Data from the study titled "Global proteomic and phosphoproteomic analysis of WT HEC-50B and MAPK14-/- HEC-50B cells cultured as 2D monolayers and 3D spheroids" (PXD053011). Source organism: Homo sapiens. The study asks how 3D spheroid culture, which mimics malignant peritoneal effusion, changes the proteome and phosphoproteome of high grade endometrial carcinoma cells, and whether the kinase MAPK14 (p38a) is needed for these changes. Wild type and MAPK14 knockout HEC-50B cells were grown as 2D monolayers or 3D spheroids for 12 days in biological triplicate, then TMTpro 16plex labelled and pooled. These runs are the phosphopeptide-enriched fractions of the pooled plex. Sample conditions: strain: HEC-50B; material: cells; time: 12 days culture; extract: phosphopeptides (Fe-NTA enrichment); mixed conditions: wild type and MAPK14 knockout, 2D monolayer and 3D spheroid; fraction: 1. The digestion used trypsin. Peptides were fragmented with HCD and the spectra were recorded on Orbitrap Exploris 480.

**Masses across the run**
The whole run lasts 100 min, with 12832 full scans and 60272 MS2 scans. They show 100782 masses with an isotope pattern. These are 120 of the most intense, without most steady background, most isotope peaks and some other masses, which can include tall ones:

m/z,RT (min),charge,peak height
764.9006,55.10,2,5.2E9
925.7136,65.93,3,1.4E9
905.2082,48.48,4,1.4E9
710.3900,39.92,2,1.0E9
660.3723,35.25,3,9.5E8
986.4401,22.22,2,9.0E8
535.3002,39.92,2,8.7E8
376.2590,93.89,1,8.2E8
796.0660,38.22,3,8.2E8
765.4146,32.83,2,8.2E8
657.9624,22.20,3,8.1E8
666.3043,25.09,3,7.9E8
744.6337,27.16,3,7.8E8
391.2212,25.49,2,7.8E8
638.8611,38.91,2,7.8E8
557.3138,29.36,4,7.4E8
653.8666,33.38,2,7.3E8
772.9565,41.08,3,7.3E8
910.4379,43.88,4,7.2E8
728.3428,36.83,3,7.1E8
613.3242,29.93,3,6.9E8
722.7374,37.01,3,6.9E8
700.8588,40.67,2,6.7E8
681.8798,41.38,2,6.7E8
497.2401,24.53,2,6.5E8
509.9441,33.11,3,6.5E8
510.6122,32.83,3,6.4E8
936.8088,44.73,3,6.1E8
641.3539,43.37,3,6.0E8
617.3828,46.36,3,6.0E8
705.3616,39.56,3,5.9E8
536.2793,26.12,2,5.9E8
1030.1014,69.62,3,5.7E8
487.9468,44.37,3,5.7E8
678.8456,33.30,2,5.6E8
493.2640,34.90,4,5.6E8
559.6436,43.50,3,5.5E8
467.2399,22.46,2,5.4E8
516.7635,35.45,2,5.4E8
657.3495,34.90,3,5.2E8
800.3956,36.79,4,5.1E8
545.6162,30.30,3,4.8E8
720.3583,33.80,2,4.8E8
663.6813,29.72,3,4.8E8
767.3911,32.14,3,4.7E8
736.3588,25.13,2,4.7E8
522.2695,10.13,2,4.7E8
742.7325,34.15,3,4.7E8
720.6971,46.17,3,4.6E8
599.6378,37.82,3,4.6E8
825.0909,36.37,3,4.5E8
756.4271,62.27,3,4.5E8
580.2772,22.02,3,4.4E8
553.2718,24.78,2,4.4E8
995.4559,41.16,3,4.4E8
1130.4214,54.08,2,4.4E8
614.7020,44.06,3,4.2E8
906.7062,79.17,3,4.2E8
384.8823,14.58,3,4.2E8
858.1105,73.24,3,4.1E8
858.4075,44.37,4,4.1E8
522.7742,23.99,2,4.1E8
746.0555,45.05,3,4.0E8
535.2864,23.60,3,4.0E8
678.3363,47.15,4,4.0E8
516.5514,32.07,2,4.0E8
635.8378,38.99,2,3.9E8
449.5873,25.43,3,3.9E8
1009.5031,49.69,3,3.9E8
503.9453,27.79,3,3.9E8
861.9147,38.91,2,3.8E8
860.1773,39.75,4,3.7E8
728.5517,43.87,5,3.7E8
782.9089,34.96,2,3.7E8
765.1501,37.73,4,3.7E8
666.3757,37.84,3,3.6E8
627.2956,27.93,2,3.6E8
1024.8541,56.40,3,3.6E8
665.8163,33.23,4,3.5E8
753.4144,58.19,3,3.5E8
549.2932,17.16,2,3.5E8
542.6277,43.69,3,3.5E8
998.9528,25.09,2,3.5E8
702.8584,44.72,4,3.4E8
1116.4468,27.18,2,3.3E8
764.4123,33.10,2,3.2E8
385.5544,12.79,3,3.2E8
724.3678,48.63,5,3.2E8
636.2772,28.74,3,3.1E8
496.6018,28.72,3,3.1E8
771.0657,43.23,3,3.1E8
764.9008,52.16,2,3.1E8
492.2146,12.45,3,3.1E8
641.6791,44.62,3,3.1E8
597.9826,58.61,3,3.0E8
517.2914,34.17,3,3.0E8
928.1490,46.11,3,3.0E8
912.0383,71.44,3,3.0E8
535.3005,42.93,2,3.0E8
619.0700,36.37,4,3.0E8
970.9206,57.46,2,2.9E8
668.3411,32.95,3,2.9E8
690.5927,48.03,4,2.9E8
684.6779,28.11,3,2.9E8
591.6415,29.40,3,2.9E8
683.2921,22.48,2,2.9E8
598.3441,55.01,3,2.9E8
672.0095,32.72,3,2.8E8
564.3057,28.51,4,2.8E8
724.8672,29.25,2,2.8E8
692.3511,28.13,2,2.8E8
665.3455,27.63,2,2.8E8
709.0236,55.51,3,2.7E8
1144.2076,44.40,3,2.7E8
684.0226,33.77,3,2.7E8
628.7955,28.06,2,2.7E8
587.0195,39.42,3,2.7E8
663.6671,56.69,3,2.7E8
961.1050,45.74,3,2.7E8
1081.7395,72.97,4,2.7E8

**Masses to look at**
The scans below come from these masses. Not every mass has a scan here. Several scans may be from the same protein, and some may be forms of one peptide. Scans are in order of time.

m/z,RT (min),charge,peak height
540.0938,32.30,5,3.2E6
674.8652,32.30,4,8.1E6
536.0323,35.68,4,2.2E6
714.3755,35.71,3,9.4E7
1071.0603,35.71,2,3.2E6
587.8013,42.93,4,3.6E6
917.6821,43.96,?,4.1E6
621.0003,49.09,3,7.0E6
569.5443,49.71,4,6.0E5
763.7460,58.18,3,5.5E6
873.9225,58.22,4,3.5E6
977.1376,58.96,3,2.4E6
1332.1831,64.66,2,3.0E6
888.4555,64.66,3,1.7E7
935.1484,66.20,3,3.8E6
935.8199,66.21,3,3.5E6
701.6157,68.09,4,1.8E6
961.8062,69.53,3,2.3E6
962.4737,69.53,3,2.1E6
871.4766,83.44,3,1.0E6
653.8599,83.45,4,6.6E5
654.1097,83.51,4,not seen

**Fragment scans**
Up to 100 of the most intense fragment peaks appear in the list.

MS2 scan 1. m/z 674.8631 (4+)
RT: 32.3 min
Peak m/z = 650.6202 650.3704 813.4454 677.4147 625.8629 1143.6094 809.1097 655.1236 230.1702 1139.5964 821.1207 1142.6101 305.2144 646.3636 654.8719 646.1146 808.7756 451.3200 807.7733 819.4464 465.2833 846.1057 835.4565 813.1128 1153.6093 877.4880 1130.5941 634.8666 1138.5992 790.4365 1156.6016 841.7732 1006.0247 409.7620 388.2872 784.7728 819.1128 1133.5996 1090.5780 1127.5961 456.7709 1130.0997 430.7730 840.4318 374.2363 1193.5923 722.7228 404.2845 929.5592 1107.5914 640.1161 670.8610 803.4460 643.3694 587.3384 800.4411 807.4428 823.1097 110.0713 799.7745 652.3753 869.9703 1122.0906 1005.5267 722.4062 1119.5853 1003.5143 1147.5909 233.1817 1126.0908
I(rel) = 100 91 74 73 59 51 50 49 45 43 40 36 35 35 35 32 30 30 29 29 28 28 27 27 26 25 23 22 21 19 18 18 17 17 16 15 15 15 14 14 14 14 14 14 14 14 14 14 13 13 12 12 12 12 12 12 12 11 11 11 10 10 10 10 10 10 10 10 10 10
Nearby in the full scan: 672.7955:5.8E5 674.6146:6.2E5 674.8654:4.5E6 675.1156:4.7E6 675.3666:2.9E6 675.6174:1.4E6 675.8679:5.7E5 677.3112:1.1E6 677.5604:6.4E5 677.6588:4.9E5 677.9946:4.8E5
Identified fragments:
451.3200  y1 +K[+304.2071]
677.4147  y3 +PE
722.4062  y7^2+
835.4565  y9^2+ +PE
404.2845  b1 +[+304.2071]-V
430.7730  b5^2+
869.9703  y10-H3PO4^2+
929.5592  b6-H3PO4
465.2833  b6-H3PO4^2+
650.3704  precursor-H3PO4^4+
305.2144  cleaved tag
650.6202  precursor-H3PO4^4+ 13C
Top candidate: [+304.2071]-VSGRRS[+79.9663]PESC[+57.0215]SK[+304.2071]PEK[+304.2071]
Probability correct: 0.90
Also possible: -

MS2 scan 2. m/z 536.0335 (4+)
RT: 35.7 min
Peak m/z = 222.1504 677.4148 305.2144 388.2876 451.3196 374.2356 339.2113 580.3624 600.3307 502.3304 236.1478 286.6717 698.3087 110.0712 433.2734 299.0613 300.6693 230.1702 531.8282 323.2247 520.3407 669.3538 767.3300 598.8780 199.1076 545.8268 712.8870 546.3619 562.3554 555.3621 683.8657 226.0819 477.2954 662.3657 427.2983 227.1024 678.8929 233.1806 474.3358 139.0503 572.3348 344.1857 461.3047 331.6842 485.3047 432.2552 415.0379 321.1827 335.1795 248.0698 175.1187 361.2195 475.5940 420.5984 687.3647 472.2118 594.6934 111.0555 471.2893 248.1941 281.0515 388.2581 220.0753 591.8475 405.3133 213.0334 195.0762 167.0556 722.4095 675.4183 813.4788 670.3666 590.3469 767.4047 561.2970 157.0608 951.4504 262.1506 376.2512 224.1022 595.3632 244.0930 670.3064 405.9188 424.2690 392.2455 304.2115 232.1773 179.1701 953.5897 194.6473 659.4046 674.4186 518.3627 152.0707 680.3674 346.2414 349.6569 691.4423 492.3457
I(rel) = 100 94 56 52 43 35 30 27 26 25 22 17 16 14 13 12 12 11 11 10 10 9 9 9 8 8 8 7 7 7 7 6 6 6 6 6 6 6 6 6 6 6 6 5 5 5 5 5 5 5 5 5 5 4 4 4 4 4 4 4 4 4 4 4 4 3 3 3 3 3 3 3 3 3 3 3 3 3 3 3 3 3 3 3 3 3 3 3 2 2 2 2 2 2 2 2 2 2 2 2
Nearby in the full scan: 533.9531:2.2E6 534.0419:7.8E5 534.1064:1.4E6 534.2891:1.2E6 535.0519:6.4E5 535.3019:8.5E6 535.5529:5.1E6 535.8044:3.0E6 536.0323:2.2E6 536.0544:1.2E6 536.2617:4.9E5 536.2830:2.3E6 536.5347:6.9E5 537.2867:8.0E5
Against scan 1, this peptide measures about 555.32 Da lighter. Shared peaks include scan 1's y1, y3 and y7^2+.
Identified fragments:
451.3196  y1 +K[+304.2071]
580.3624  y2 +E
677.4148  y3 +P
339.2113  y3^2+
555.3621  y4^2+ +K[+304.2071]
598.8780  y5^2+ +S
678.8929  y6^2+ +C[+57.0215]
722.4095  y7^2+ +S
472.2118  b1 +[+304.2071]-S[+79.9663]
698.3087  b3 +PE
562.3554  y2-H2O
659.4046  y3-H2O
546.3619  y4-H2O^2+
471.2893  b2-H3PO4
600.3307  b3-H3PO4
687.3647  b4-H3PO4
767.3300  b4-H2O
683.8657  b7-H3PO4^2+
670.3064  a3
662.3657  int C[+57.0215]SK[+304.2071]-H2O
680.3674  int C[+57.0215]SK[+304.2071]
767.4047  int SC[+57.0215]SK[+304.2071]
305.2144  cleaved tag
Top candidate: [+304.2071]-S[+79.9663]PESC[+57.0215]SK[+304.2071]PEK[+304.2071]
Probability correct: 0.99
Also possible: -

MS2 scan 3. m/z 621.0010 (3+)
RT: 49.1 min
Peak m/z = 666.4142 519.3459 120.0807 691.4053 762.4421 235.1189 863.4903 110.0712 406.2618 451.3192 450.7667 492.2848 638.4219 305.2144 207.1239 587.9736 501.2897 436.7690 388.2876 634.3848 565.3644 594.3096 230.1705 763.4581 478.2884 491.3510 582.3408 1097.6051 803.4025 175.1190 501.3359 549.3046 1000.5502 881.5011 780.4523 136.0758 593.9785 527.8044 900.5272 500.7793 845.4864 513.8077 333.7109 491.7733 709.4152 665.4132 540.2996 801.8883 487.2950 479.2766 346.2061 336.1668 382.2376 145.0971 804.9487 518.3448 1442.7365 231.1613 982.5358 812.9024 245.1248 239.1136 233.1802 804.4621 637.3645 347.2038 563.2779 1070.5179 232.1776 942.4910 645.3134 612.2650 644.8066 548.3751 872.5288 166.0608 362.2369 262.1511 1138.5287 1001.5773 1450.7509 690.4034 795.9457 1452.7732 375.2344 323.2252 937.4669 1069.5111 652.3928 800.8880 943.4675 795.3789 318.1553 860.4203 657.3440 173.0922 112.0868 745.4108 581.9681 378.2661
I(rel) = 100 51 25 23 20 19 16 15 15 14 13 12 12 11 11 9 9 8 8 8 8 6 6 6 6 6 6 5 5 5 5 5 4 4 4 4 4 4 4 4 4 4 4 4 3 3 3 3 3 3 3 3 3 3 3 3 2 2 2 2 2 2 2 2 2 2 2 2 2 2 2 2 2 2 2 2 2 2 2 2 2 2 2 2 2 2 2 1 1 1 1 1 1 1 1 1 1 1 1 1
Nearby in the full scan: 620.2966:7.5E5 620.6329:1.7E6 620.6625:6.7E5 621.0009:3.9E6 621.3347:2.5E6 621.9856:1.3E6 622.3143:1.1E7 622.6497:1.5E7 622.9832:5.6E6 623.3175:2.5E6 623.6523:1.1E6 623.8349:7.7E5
Identified fragments:
451.3192  y1 +K[+304.2071]
565.3644  y2 +N
860.4203  y5 +AGS[+79.9663]
406.2618  b1 +[+304.2071]-T
519.3459  b2 +I
666.4142  b3 +F
900.5272  b5 +PH
450.7667  b5^2+
1001.5773  b6 +T
501.2897  b6^2+
634.3848  y3-H3PO4
691.4053  y4-H3PO4
346.2061  y4-H3PO4^2+
762.4421  y5-H3PO4
863.4903  y6-H3PO4
1000.5502  y7-H3PO4
500.7793  y7-H3PO4^2+
1097.6051  y8-H3PO4
549.3046  y8-H3PO4^2+
501.3359  b2-H2O
492.2848  b6-H2O^2+
527.8044  b7-H2O^2+
378.2661  a1
491.3510  a2
638.4219  a3
872.5288  a5
145.0971  int TA-CO
173.0922  int TA
207.1239  int PH-CO
235.1189  int PH
239.1136  int HT
318.1553  int PHT-H2O
336.1668  int PHT
110.0712  imm. H
120.0807  imm. F
305.2144  cleaved tag
Top candidate: [+304.2071]-TIFPHTAGS[+79.9663]NK[+304.2071]
Probability correct: 0.90
Also possible: [+304.2071]-TIFPHT[+79.9663]AGSNK[+304.2071], probability 0.05

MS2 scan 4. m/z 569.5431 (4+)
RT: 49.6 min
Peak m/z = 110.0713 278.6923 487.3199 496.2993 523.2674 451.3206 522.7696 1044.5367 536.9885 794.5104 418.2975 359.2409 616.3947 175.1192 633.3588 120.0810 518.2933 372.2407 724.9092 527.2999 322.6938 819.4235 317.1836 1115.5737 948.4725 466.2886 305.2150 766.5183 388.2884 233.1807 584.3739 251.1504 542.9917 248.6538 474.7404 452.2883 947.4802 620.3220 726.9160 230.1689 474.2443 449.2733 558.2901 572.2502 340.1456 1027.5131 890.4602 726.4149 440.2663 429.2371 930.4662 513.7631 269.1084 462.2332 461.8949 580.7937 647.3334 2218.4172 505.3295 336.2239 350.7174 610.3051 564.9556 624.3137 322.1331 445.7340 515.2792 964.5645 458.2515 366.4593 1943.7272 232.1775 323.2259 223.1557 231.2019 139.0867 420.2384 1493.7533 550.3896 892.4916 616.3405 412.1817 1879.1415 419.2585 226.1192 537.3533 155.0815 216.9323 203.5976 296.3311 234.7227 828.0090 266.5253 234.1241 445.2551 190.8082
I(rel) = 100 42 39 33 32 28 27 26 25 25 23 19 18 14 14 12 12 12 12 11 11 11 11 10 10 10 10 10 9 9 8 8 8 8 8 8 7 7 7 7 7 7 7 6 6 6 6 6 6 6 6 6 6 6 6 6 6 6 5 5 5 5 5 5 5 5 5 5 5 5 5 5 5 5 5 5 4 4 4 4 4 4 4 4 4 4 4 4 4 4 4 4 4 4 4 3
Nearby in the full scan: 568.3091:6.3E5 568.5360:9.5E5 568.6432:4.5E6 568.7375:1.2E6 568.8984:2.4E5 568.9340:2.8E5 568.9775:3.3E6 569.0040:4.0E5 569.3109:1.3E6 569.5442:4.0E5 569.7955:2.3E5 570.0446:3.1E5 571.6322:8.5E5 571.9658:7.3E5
Identified fragments:
175.1192  y1 +R
359.2409  y3 +LA
496.2993  y4 +H
248.6538  y4^2+
633.3588  y5 +H
317.1836  y5^2+
819.4235  y7 +GE
890.4602  y8 +A
445.7340  y8^2+
947.4802  y9 +G
474.2443  y9^2+
1044.5367  y10 +P
522.7696  y10^2+
1115.5737  y11 +A
558.2901  y11^2+
461.8949  y13^3+ +HM
418.2975  b1 +[+304.2071]-L
892.4916  b5
515.2792  b6^2+ +H
580.7937  b7^2+ +M
1027.5131  y10-NH3
513.7631  y10-H2O^2+
487.3199  b2-H3PO4
584.3739  b3-H3PO4
794.5104  b5-H3PO4
466.2886  b6-H3PO4^2+
155.0815  int PG
223.1557  int LH-CO
226.1192  int APG
251.1504  int LH
269.1084  int HM
340.1456  int HMA
412.1817  int PGAGE
445.2551  int PPLH
647.3334  int PPLHMA
110.0713  imm. H
305.2150  cleaved tag
462.2332  y13^3+ 13C
523.2674  y10^2+ 13C
Top candidate: [+304.2071]-LS[+79.9663]PPLHMAPGAGEHHLAR
Probability correct: 0.99
Also possible: -

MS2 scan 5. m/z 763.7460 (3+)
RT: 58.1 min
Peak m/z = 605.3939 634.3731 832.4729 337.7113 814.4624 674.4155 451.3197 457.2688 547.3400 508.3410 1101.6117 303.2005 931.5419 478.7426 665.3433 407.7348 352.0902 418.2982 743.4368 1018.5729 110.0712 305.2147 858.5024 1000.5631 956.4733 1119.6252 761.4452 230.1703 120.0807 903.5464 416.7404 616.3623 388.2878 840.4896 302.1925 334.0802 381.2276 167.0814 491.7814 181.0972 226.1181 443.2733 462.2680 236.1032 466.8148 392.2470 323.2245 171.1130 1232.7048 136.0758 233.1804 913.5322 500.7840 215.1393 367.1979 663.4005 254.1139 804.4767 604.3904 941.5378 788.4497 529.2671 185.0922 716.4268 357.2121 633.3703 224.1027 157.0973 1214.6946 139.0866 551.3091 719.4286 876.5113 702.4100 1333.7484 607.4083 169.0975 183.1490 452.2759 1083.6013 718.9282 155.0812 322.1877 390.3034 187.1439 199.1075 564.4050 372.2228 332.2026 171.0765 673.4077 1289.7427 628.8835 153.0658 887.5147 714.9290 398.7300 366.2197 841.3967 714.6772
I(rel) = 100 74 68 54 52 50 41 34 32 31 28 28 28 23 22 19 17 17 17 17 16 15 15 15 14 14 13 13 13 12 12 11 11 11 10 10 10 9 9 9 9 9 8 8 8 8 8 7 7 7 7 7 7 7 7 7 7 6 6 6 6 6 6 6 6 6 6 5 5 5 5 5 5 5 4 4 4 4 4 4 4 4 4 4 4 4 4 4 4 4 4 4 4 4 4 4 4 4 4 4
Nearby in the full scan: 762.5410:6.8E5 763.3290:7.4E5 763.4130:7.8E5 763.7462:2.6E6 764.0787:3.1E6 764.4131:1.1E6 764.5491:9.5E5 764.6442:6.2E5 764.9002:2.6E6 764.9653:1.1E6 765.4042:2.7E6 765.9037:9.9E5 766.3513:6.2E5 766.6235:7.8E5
Identified fragments:
451.3197  y1 +K[+304.2071]
508.3410  y2 +G
605.3939  y3 +P
303.2005  y3^2+
956.4733  y6 +PSS[+79.9663]
478.7426  y6^2+
529.2671  y7^2+ +T
418.2982  b1 +[+304.2071]-L
547.3400  b2 +E
634.3731  b3 +S
832.4729  b5 +PT
931.5419  b6 +V
1018.5729  b7 +S
1119.6252  b8 +T
1232.7048  b9 +L
1333.7484  b10 +T
674.4155  y4-H3PO4
337.7113  y4-H3PO4^2+
761.4452  y5-H3PO4
381.2276  y5-H3PO4^2+
858.5024  y6-H3PO4
616.3623  b3-H2O
814.4624  b5-H2O
913.5322  b6-H2O
1000.5631  b7-H2O
1101.6117  b8-H2O
1214.6946  b9-H2O
390.3034  a1
804.4767  a5
903.5464  a6
155.0812  int PG
157.0973  int SP-CO
167.0814  int SP-H2O
171.1130  int PT-CO
181.0972  int PT-H2O
185.0922  int SP
187.1439  int TL-CO
199.1075  int PT
215.1393  int TL
334.0802  int PSS[+79.9663]-H2O
352.0902  int PSS[+79.9663]
305.2147  cleaved tag
Top candidate: [+304.2071]-LESPTVSTLTPSS[+79.9663]PGK[+304.2071]
Probability correct: 0.98
Also possible: -

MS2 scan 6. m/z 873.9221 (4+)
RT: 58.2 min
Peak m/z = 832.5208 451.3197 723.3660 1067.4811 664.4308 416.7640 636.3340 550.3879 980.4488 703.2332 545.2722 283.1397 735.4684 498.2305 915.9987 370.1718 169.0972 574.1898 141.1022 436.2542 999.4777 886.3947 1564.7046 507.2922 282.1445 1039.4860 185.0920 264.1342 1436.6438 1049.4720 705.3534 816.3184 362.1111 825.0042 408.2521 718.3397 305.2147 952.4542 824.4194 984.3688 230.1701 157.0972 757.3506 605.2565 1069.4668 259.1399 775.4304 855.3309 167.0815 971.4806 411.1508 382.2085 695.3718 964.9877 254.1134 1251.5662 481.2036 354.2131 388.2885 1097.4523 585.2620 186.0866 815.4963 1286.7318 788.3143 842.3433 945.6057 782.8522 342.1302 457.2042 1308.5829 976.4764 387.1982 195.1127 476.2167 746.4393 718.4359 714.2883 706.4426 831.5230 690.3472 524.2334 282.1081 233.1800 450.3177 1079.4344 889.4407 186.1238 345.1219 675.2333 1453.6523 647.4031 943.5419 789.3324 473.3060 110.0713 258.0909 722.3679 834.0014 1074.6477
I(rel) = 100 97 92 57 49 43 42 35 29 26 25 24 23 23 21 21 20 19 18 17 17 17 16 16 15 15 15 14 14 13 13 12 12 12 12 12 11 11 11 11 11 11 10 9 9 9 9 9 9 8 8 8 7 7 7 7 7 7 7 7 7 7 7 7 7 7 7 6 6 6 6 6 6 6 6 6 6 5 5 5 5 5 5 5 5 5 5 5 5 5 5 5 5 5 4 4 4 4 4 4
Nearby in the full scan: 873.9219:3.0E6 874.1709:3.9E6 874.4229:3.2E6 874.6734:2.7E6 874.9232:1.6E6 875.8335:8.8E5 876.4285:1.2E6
Identified fragments:
451.3197  y1 +K[+304.2071]
550.3879  y2 +V
664.4308  y3 +N
735.4684  y4 +A
832.5208  y5 +P
416.7640  y5^2+
945.6057  y6 +L
473.3060  y6^2+
1074.6477  y7 +E
1286.7318  y9 +PD
824.4194  y12^2+ +PPS[+79.9663]
964.9877  y15^2+ +PPS
436.2542  b1 +[+304.2071]-M
507.2922  b2 +A
636.3340  b3 +E
723.3660  b4 +S
980.4488  b6 +PC[+57.0215]
1067.4811  b7 +S
1251.5662  b9 +PS
1308.5829  b10 +G
1436.6438  b11 +Q
1564.7046  b12 +Q
647.4031  y3-NH3
718.4359  y4-NH3
815.4963  y5-NH3
775.4304  y12-H3PO4^2+
915.9987  y15-H3PO4^2+
705.3534  b4-H2O
1049.4720  b7-H2O
695.3718  a4
952.4542  a6
1039.4860  a7
141.1022  int PA-CO
157.0972  int SP-CO
167.0815  int SP-H2O
169.0972  int PA
185.0920  int SP
186.0866  int GQ
195.1127  int PP
258.0909  int PC[+57.0215]
264.1342  int PPS-H2O
282.1445  int PPS
283.1397  int PAN
342.1302  int PDE
345.1219  int SPC[+57.0215]
362.1111  int PPS[+79.9663]
370.1718  int PSGQ
382.2085  int PANV
498.2305  int PSGQQ
574.1898  int PPS[+79.9663]PD
703.2332  int PPS[+79.9663]PDE
305.2147  cleaved tag
Top candidate: [+304.2071]-MAESPC[+57.0215]SPSGQQPPSPPS[+79.9663]PDELPANVK[+304.2071]
Probability correct: 0.90
Also possible: [+304.2071]-MAESPC[+57.0215]SPSGQQPPS[+79.9663]PPSPDELPANVK[+304.2071], probability 0.05

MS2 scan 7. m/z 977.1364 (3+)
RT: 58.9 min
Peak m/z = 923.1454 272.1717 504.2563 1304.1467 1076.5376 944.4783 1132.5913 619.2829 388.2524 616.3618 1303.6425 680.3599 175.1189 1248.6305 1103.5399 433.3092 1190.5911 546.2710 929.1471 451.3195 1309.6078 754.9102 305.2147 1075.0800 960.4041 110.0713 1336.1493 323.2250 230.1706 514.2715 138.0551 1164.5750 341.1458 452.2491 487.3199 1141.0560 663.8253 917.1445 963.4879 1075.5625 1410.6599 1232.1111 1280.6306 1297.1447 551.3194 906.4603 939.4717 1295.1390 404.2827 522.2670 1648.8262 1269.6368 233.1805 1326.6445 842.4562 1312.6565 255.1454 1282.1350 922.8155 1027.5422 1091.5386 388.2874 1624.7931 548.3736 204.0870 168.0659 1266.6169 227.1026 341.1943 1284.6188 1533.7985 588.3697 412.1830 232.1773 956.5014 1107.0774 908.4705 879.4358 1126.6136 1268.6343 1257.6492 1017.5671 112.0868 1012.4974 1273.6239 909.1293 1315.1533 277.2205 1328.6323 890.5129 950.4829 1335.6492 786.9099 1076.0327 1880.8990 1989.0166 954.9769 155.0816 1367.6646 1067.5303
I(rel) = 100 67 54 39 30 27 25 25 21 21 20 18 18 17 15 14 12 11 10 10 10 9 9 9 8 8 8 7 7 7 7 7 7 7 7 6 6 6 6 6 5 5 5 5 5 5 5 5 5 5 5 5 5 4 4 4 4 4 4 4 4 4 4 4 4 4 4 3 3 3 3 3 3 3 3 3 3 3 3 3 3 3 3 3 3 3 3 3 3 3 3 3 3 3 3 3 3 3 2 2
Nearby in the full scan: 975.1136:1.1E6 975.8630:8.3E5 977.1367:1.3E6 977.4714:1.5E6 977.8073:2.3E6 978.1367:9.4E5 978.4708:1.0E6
Identified fragments:
175.1189  y1 +R
272.1717  y2 +P
452.2491  b1 +[+304.2071]-M[+15.9949]
551.3194  b2 +V
680.3599  b3 +E
906.4603  b5 +PE
1091.5386  b7 +NA
1190.5911  b8 +V
1107.0774  b17^2+
1164.5750  b18^2+ +D
255.1454  y2-NH3
341.1943  y3-H3PO4
504.2563  y4-H3PO4
619.2829  y5-H3PO4
960.4041  y8-H3PO4
1326.6445  y11-H3PO4
663.8253  y11-H3PO4^2+
963.4879  y17-H3PO4^2+
1076.5376  y19-H3PO4^2+
1141.0560  y20-H3PO4^2+
487.3199  b2-CH4SO
616.3618  b3-CH4SO
842.4562  b5-CH4SO
956.5014  b6-CH4SO
1027.5422  b7-CH4SO
1126.6136  b8-CH4SO
1273.6239  b9-H2O
1280.6306  b20-H3PO4^2+
944.4783  precursor-H3PO4^3+
341.1458  int PEN
412.1830  int PENA
112.0868  imm. R-NH3
305.2147  cleaved tag
Top candidate: [+304.2071]-M[+15.9949]VEPENAVTITPLRPEDDYS[+79.9663]PR
Probability correct: 0.99
Also possible: -

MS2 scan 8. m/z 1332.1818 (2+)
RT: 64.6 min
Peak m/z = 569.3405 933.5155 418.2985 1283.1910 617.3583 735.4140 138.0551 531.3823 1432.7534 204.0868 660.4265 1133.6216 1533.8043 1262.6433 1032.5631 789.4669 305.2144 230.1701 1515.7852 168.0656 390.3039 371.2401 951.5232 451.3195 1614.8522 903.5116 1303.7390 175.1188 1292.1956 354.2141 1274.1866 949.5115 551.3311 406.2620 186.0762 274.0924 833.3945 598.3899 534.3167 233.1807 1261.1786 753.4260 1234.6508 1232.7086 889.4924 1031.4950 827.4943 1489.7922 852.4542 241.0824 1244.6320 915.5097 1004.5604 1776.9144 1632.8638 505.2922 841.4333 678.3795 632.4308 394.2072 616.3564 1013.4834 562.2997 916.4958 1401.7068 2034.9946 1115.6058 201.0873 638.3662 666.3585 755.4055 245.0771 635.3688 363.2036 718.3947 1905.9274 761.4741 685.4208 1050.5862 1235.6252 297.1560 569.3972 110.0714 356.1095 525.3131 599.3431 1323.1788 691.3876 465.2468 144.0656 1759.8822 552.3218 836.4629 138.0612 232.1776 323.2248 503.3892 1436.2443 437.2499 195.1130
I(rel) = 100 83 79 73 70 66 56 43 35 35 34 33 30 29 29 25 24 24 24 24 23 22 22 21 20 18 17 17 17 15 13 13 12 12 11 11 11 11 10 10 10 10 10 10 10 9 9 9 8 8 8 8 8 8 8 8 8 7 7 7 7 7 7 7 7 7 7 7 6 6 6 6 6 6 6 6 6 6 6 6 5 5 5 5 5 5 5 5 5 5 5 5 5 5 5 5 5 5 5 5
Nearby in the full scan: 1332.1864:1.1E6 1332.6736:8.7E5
Identified fragments:
175.1188  y1 +R
371.2401  y3 +PV
569.3405  y5 +PT
833.3945  y7 +PS[+79.9663]
1031.4950  y9 +PT
1401.7068  y13
418.2985  b1 +[+304.2071]-L
531.3823  b2 +L
660.4265  b3 +E
789.4669  b4 +E
903.5116  b5 +N
1262.6433  b8 +ETE
1432.7534  b10 +AV
1533.8043  b11 +T
1632.8638  b12 +V
354.2141  y3-NH3
551.3311  y5-H2O
638.3662  y6-H3PO4
735.4140  y7-H3PO4
836.4629  y8-H3PO4
933.5155  y9-H3PO4
1013.4834  y9-H2O
1232.7086  y12-H3PO4
1303.7390  y13-H3PO4
1776.9144  y17-H3PO4
2034.9946  y19-H3PO4
1244.6320  b8-H2O
1515.7852  b11-H2O
1614.8522  b12-H2O
390.3039  a1
503.3892  a2
632.4308  a3
761.4741  a4
1234.6508  a8
1283.1910  precursor-H3PO4^2+
1323.1788  precursor-H2O^2+
201.0873  int EA
305.2144  cleaved tag
Top candidate: [+304.2071]-LLEENETEAVTVPTPS[+79.9663]PTPVR
Probability correct: 0.98
Also possible: -

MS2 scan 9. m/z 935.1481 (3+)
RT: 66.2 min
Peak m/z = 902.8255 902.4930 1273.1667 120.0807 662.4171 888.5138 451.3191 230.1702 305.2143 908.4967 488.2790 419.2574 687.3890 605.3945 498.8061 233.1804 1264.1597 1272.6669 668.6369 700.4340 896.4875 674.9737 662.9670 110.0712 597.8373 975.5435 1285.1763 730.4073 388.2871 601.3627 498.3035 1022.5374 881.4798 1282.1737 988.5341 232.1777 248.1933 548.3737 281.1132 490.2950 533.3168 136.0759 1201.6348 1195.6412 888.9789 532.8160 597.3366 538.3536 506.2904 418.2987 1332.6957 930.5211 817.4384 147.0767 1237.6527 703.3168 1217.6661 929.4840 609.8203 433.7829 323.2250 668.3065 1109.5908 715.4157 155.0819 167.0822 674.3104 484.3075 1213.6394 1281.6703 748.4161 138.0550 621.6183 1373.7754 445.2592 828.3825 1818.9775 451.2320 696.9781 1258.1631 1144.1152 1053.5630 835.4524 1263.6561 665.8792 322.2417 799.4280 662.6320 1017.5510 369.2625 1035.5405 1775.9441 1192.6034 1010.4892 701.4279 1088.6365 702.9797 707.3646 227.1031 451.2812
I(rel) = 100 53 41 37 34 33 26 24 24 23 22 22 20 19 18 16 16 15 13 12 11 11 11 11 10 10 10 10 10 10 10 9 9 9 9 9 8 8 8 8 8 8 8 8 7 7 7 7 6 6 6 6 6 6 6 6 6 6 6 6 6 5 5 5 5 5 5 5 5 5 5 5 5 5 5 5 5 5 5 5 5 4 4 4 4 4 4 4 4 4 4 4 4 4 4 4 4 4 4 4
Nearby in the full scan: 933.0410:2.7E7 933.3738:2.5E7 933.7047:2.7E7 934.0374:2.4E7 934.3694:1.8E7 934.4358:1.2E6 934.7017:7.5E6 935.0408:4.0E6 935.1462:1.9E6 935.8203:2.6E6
Identified fragments:
451.3191  y1 +K[+304.2071]
605.3945  y3 +PG
662.4171  y4 +G
888.5138  y6 +PE
975.5435  y7 +S
488.2790  y7^2+
1088.6365  y8 +L
1217.6661  y9 +E
1373.7754  y10 +R
687.3890  y10^2+
1775.9441  y14
988.5341  y16^2+ +SI
1109.5908  y18^2+ +LE
419.2574  b1 +[+304.2071]-N
828.3825  b4 +S[+79.9663]LE
1144.1152  y19-H3PO4^2+
601.3627  b3-H3PO4
730.4073  b4-H3PO4
817.4384  b5-H3PO4
930.5211  b6-H3PO4
1010.4892  b6-H2O
1017.5510  b7-H3PO4
1332.6957  b10-H3PO4
1022.5374  b16-H3PO4^2+
902.4930  precursor-H3PO4^3+
929.4840  precursor-NH3^3+
305.2143  cleaved tag
902.8255  precursor-H3PO4^3+ 13C
Top candidate: [+304.2071]-NS[+79.9663]LESISSIDRELSPEGPGK[+304.2071]
Probability correct: 0.75
Also possible: [+304.2071]-NSLES[+79.9663]ISSIDRELSPEGPGK[+304.2071], probability 0.15

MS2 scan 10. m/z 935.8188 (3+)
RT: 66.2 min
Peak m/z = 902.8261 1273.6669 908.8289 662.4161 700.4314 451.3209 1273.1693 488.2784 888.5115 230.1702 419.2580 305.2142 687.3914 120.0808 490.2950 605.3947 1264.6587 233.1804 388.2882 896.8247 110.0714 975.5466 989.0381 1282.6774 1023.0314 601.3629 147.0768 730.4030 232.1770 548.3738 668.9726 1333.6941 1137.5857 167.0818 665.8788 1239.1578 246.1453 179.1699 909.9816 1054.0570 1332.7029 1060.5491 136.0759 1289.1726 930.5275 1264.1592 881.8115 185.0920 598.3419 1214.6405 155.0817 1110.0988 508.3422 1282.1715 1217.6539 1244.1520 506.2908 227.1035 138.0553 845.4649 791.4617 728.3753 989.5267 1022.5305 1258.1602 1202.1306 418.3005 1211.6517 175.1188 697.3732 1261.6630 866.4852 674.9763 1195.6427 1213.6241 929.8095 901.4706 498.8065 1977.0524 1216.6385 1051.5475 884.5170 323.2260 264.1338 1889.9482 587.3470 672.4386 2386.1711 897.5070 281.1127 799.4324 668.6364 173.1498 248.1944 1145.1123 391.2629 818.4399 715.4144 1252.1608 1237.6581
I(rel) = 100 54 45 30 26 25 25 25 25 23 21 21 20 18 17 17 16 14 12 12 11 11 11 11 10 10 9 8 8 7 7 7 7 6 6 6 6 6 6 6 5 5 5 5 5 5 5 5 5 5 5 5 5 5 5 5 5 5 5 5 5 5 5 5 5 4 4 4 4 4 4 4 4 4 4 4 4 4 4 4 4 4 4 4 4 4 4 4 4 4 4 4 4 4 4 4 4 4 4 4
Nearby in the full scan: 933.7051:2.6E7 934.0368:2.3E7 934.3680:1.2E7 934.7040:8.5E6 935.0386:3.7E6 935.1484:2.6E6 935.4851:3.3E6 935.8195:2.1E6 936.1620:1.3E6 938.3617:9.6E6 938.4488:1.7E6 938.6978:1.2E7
Identified fragments:
451.3209  y1 +K[+304.2071]
508.3422  y2 +G
605.3947  y3 +P
662.4161  y4 +G
791.4617  y5 +E
888.5115  y6 +P
975.5466  y7 +S
488.2784  y7^2+
687.3914  y10^2+ +REL
419.2580  b1 +[+304.2071]-N
506.2908  b2 +S
601.3629  b3-H2O
730.4030  b4-H2O
930.5275  b6-H3PO4
1332.7029  b10-H3PO4
1022.5305  b16-H3PO4^2+
391.2629  a1
305.2142  cleaved tag
1023.0314  b16-H3PO4^2+ 13C
Top candidate: [+304.2071]-NSLES[+79.9663]ISSIDRELSPEGPGK[+304.2071] picked at isotope +2
Probability correct: 0.65
Also possible: [+304.2071]-NS[+79.9663]LESISSIDRELSPEGPGK[+304.2071] picked at isotope +2, probability 0.30

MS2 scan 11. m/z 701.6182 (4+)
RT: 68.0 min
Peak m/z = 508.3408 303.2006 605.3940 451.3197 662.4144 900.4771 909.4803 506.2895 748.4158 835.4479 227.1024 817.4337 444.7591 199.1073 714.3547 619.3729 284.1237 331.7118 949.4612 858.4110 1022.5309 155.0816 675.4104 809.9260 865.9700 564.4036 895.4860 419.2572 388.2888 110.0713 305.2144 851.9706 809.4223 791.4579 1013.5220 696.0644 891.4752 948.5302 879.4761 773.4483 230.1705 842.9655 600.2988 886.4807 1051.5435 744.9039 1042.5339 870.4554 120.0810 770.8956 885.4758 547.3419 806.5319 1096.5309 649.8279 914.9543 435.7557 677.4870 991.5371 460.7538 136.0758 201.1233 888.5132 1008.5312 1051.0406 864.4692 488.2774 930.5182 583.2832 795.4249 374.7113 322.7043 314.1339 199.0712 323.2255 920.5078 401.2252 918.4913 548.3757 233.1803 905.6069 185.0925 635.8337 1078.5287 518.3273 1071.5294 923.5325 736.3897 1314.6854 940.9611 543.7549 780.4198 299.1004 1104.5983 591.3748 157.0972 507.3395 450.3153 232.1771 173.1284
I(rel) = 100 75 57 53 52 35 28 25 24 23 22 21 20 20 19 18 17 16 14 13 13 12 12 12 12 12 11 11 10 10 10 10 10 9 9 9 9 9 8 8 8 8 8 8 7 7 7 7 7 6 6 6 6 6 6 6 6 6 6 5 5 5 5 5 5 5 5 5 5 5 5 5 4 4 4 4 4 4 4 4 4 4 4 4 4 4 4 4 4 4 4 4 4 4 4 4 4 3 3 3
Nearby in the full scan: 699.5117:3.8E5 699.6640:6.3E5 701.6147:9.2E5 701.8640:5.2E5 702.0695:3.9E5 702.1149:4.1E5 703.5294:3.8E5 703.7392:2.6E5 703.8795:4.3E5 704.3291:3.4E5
Identified fragments:
451.3197  y1 +K[+304.2071]
508.3408  y2 +G
605.3940  y3 +P
303.2006  y3^2+
662.4144  y4 +G
331.7118  y4^2+
791.4579  y5 +E
888.5132  y6 +P
444.7591  y6^2+
488.2774  y7^2+ +S
744.9039  y11^2+
419.2572  b1 +[+304.2071]-N
506.2895  b2 +S
619.3729  b3 +L
748.4158  b4 +E
835.4479  b5 +S
948.5302  b6 +I
858.4110  b12^2+
914.9543  b13^2+ +L
773.4483  y5-H2O
435.7557  y6-H2O^2+
736.3897  y11-NH3^2+
879.4761  y14-H3PO4^2+
817.4337  b5-H2O
930.5182  b6-H2O
809.4223  b12-H3PO4^2+
865.9700  b13-H3PO4^2+
909.4803  b14-H3PO4^2+
949.4612  b14-H2O^2+
1022.5309  b16-H3PO4^2+
1051.0406  b17-H3PO4^2+
591.3748  a3
155.0816  int GP
157.0972  int SP-CO
173.1284  int SL-CO
185.0925  int SP
199.1073  int PE-CO
201.1233  int SL
227.1024  int PE
284.1237  int PEG
314.1339  int SPE
305.2144  cleaved tag
809.9260  b12-H3PO4^2+ 13C
1051.5435  b17-H3PO4^2+ 13C
Top candidate: [+304.2071]-NSLESISS[+79.9663]IDRELSPEGPGK[+304.2071]
Probability correct: 0.55
Also possible: [+304.2071]-NSLESIS[+79.9663]SIDRELSPEGPGK[+304.2071], probability 0.45

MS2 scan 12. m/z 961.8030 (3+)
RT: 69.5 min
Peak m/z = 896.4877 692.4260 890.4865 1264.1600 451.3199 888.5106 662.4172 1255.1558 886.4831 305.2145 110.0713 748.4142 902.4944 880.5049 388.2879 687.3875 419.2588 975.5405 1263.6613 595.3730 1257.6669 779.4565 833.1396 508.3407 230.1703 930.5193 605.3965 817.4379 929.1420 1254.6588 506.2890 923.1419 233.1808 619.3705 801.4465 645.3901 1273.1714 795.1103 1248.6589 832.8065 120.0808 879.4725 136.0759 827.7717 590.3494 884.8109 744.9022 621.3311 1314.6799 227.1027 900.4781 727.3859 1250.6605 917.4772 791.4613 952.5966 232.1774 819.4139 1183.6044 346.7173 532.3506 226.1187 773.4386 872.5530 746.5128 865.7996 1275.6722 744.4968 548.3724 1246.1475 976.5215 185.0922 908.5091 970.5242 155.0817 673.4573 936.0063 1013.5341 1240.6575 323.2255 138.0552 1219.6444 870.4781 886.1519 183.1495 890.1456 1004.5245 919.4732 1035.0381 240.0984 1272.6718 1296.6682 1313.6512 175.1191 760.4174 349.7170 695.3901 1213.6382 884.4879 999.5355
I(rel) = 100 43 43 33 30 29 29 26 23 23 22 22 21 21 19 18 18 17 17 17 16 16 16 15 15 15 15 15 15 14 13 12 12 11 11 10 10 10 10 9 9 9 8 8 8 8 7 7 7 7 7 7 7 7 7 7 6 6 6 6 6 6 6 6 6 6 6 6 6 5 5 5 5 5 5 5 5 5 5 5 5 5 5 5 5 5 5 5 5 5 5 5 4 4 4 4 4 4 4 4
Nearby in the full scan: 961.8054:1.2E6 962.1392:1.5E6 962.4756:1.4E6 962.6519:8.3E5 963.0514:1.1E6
Identified fragments:
451.3199  y1 +K[+304.2071]
508.3407  y2 +G
605.3965  y3 +P
662.4172  y4 +G
791.4613  y5 +E
888.5106  y6 +P
975.5405  y7 +S
687.3875  y10^2+ +REL
744.9022  y11^2+ +D
801.4465  y12^2+ +I
419.2588  b1 +[+304.2071]-N
506.2890  b2 +S
619.3705  b3 +L
748.4142  b4 +E
645.3901  y4-NH3
773.4386  y5-H2O
879.4725  y14-H3PO4^2+
936.0063  y15-H3PO4^2+
817.4379  b5-H3PO4
930.5193  b6-H3PO4
929.1420  precursor-H3PO4^3+
305.2145  cleaved tag
Top candidate: [+304.2071]-NSLES[+79.9663]ISS[+79.9663]IDRELSPEGPGK[+304.2071]
Probability correct: 0.60
Also possible: [+304.2071]-NSLES[+79.9663]IS[+79.9663]SIDRELSPEGPGK[+304.2071], probability 0.35

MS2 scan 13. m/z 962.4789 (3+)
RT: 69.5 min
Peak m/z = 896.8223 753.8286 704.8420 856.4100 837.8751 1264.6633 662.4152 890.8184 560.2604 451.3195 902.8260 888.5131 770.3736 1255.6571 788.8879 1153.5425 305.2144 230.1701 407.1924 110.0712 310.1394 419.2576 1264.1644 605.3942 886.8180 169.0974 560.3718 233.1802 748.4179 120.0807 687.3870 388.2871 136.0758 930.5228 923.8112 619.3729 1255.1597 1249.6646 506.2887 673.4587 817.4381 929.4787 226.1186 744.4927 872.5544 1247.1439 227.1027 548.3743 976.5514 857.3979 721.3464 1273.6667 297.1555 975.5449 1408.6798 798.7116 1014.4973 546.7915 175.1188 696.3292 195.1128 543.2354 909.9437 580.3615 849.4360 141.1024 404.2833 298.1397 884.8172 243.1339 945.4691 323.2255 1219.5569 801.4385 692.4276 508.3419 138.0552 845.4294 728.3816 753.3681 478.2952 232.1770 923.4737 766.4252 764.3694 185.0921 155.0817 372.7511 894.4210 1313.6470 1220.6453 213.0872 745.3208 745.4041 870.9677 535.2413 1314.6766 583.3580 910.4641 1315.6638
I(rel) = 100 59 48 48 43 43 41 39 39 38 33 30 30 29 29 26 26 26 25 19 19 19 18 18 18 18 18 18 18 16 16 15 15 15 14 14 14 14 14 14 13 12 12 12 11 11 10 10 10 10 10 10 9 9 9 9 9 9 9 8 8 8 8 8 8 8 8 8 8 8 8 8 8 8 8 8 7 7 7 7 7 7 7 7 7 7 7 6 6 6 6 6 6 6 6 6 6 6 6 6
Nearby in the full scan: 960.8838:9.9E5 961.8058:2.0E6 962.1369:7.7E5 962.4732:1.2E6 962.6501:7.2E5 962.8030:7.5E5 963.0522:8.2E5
Identified fragments:
451.3195  y1 +K[+304.2071]
508.3419  y2 +G
605.3942  y3 +P
662.4152  y4 +G
888.5131  y6 +PE
975.5449  y7 +S
687.3870  y10^2+ +REL
801.4385  y12^2+ +ID
419.2576  b1 +[+304.2071]-N
506.2887  b2 +S
619.3729  b3 +L
748.4179  b4 +E
817.4381  b5-H3PO4
930.5228  b6-H3PO4
478.2952  a2
305.2144  cleaved tag
976.5514  y7 13C
Top candidate: [+304.2071]-NSLES[+79.9663]ISS[+79.9663]IDRELSPEGPGK[+304.2071] picked at isotope +2
Probability correct: 0.55
Also possible: [+304.2071]-NSLES[+79.9663]IS[+79.9663]SIDRELSPEGPGK[+304.2071] picked at isotope +2, probability 0.40

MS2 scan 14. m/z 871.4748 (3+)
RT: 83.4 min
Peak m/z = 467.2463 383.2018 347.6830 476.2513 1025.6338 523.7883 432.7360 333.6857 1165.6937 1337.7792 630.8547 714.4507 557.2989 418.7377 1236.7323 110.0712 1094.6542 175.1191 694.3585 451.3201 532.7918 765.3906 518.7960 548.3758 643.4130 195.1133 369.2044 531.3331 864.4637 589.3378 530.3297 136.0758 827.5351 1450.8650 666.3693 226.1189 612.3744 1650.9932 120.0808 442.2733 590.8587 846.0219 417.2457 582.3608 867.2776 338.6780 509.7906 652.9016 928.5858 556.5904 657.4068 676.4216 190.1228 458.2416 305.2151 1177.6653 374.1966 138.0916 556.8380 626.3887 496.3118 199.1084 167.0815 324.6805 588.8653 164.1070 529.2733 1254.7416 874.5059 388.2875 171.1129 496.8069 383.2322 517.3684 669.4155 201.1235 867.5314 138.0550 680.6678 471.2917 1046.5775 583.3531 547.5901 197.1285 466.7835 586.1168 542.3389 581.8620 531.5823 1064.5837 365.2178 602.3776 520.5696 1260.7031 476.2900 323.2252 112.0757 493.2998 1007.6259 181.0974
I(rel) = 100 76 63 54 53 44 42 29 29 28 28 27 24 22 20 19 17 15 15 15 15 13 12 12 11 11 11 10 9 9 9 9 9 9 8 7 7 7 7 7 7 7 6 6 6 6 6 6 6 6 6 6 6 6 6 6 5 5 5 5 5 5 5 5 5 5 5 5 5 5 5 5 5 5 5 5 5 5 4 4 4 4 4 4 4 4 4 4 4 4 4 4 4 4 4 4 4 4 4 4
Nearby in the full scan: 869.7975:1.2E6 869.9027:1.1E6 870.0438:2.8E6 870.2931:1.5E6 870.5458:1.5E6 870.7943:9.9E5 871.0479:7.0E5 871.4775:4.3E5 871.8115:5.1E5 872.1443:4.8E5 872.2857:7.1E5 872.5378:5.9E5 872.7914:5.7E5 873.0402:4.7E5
Identified fragments:
175.1191  y1 +R
417.2457  y3 +LE
530.3297  y4 +L
643.4130  y5 +L
714.4507  y6 +A
827.5351  y7 +I
928.5858  y8 +T
1025.6338  y9 +P
442.2733  b1 +[+304.2071]-H
557.2989  b2 +D
694.3585  b3 +H
347.6830  b3^2+
765.3906  b4 +A
383.2018  b4^2+
864.4637  b5 +V
432.7360  b5^2+
476.2513  b6^2+ +S
1064.5837  b7 +L
532.7918  b7^2+
1177.6653  b8 +L
589.3378  b8^2+
626.3887  y5-NH3
1007.6259  y9-H2O
1094.6542  y10-H3PO4
1165.6937  y11-H3PO4
583.3531  y11-H3PO4^2+
1236.7323  y12-H3PO4
1337.7792  y13-H3PO4
1450.8650  y14-H3PO4
1650.9932  y16-H3PO4
338.6780  b3-H2O^2+
374.1966  b4-H2O^2+
467.2463  b6-H2O^2+
1046.5775  b7-H2O
523.7883  b7-H2O^2+
1260.7031  b9-H2O
630.8547  b9-H2O^2+
666.3693  a3
171.1129  int AV
181.0974  int PT-H2O
199.1084  int PT
201.1235  int SL
496.3118  int PTIAL
110.0712  imm. H
305.2151  cleaved tag
Top candidate: [+304.2071]-HDHAVSLLTAAS[+79.9663]PTIALLLER
Probability correct: 0.90
Also possible: [+304.2071]-HDHAVSLLT[+79.9663]AASPTIALLLER, probability 0.05

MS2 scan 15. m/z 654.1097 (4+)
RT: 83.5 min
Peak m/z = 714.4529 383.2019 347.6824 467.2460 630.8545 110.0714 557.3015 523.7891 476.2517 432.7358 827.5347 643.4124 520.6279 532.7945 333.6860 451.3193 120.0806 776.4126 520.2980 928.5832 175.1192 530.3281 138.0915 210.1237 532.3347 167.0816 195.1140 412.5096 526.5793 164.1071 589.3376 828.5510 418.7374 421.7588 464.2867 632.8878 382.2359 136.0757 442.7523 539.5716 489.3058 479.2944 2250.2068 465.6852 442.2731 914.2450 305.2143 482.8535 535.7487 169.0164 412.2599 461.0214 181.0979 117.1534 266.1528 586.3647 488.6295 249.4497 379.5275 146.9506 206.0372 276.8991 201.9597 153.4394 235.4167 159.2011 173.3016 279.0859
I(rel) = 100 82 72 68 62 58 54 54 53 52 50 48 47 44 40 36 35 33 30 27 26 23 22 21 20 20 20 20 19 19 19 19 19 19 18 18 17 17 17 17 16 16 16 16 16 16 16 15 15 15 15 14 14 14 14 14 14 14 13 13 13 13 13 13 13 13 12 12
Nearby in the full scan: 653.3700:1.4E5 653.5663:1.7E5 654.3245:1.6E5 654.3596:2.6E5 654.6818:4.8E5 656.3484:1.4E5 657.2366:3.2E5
Identified fragments:
175.1192  y1 +R
530.3281  y4 +LLE
643.4124  y5 +L
714.4529  y6 +A
827.5347  y7 +I
928.5832  y8 +T
442.2731  b1 +[+304.2071]-H
557.3015  b2 +D
347.6824  b3^2+ +H
383.2019  b4^2+ +A
432.7358  b5^2+ +V
476.2517  b6^2+ +S
532.7945  b7^2+ +L
589.3376  b8^2+ +L
467.2460  b6-H2O^2+
523.7891  b7-H2O^2+
630.8545  b9-H3PO4^2+
110.0714  imm. H
305.2143  cleaved tag
Top candidate: [+304.2071]-HDHAVSLLT[+79.9663]AASPTIALLLER picked at isotope +1
Probability correct: 0.70
Also possible: [+304.2071]-HDHAVSLLTAAS[+79.9663]PTIALLLER picked at isotope +1, probability 0.25

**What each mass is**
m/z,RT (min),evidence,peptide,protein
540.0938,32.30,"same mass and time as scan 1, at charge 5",[+304.2071]-VSGRRS[+79.9663]PESC[+57.0215]SK[+304.2071]PEK[+304.2071],MLLT1
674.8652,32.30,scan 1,[+304.2071]-VSGRRS[+79.9663]PESC[+57.0215]SK[+304.2071]PEK[+304.2071],MLLT1
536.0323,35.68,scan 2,[+304.2071]-S[+79.9663]PESC[+57.0215]SK[+304.2071]PEK[+304.2071],MLLT1
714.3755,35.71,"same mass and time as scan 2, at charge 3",[+304.2071]-S[+79.9663]PESC[+57.0215]SK[+304.2071]PEK[+304.2071],MLLT1
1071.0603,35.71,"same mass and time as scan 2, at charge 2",[+304.2071]-S[+79.9663]PESC[+57.0215]SK[+304.2071]PEK[+304.2071],MLLT1
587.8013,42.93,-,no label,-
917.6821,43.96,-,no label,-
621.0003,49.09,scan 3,[+304.2071]-TIFPHTAGS[+79.9663]NK[+304.2071] (site uncertain),BAIAP2L1
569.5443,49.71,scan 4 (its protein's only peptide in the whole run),[+304.2071]-LS[+79.9663]PPLHMAPGAGEHHLAR,MEX3B (rests on one peptide)
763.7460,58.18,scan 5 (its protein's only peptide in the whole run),[+304.2071]-LESPTVSTLTPSS[+79.9663]PGK[+304.2071],PYCR2 (rests on one peptide)
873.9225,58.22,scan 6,[+304.2071]-MAESPC[+57.0215]SPSGQQPPSPPS[+79.9663]PDELPANVK[+304.2071] (site uncertain),SCRIB
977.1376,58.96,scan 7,[+304.2071]-M[+15.9949]VEPENAVTITPLRPEDDYS[+79.9663]PR,SCRIB
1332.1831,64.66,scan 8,[+304.2071]-LLEENETEAVTVPTPS[+79.9663]PTPVR,BAIAP2L1
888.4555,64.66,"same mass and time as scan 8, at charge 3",[+304.2071]-LLEENETEAVTVPTPS[+79.9663]PTPVR,BAIAP2L1
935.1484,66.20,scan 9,[+304.2071]-NS[+79.9663]LESISSIDRELSPEGPGK[+304.2071] (site uncertain),SCRIB
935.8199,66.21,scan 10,[+304.2071]-NSLES[+79.9663]ISSIDRELSPEGPGK[+304.2071] picked at isotope +2 (site uncertain),SCRIB
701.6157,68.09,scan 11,[+304.2071]-NSLESISS[+79.9663]IDRELSPEGPGK[+304.2071] (site uncertain),SCRIB
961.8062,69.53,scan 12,[+304.2071]-NSLES[+79.9663]ISS[+79.9663]IDRELSPEGPGK[+304.2071] (site uncertain),SCRIB
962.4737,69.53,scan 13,[+304.2071]-NSLES[+79.9663]ISS[+79.9663]IDRELSPEGPGK[+304.2071] picked at isotope +2 (site uncertain),SCRIB
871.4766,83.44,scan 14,[+304.2071]-HDHAVSLLTAAS[+79.9663]PTIALLLER (site uncertain),SCRIB
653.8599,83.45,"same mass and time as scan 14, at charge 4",[+304.2071]-HDHAVSLLTAAS[+79.9663]PTIALLLER (site uncertain),SCRIB
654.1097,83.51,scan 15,[+304.2071]-HDHAVSLLT[+79.9663]AASPTIALLLER picked at isotope +1 (site uncertain),SCRIB

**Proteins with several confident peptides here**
- Scans 1 and 2: 2 peptides of Protein ENL (MLLT1, Q03111). These scans cover residues 470-484 of its 559 residues.
- Scans 3 and 8: 2 peptides of BAR/IMD domain-containing adapter protein 2-like 1 (BAIAP2L1, Q9UHR4). These scans cover residues 346-356 and 399-419 of its 511 residues.
- Scans 6, 7, 9, 10, 11, 12, 13, 14 and 15: 4 peptides of Protein scribble homolog (SCRIB, Q14160). These scans cover residues 816-837, 928-948, 1219-1238 and 1292-1318 of its 1655 residues.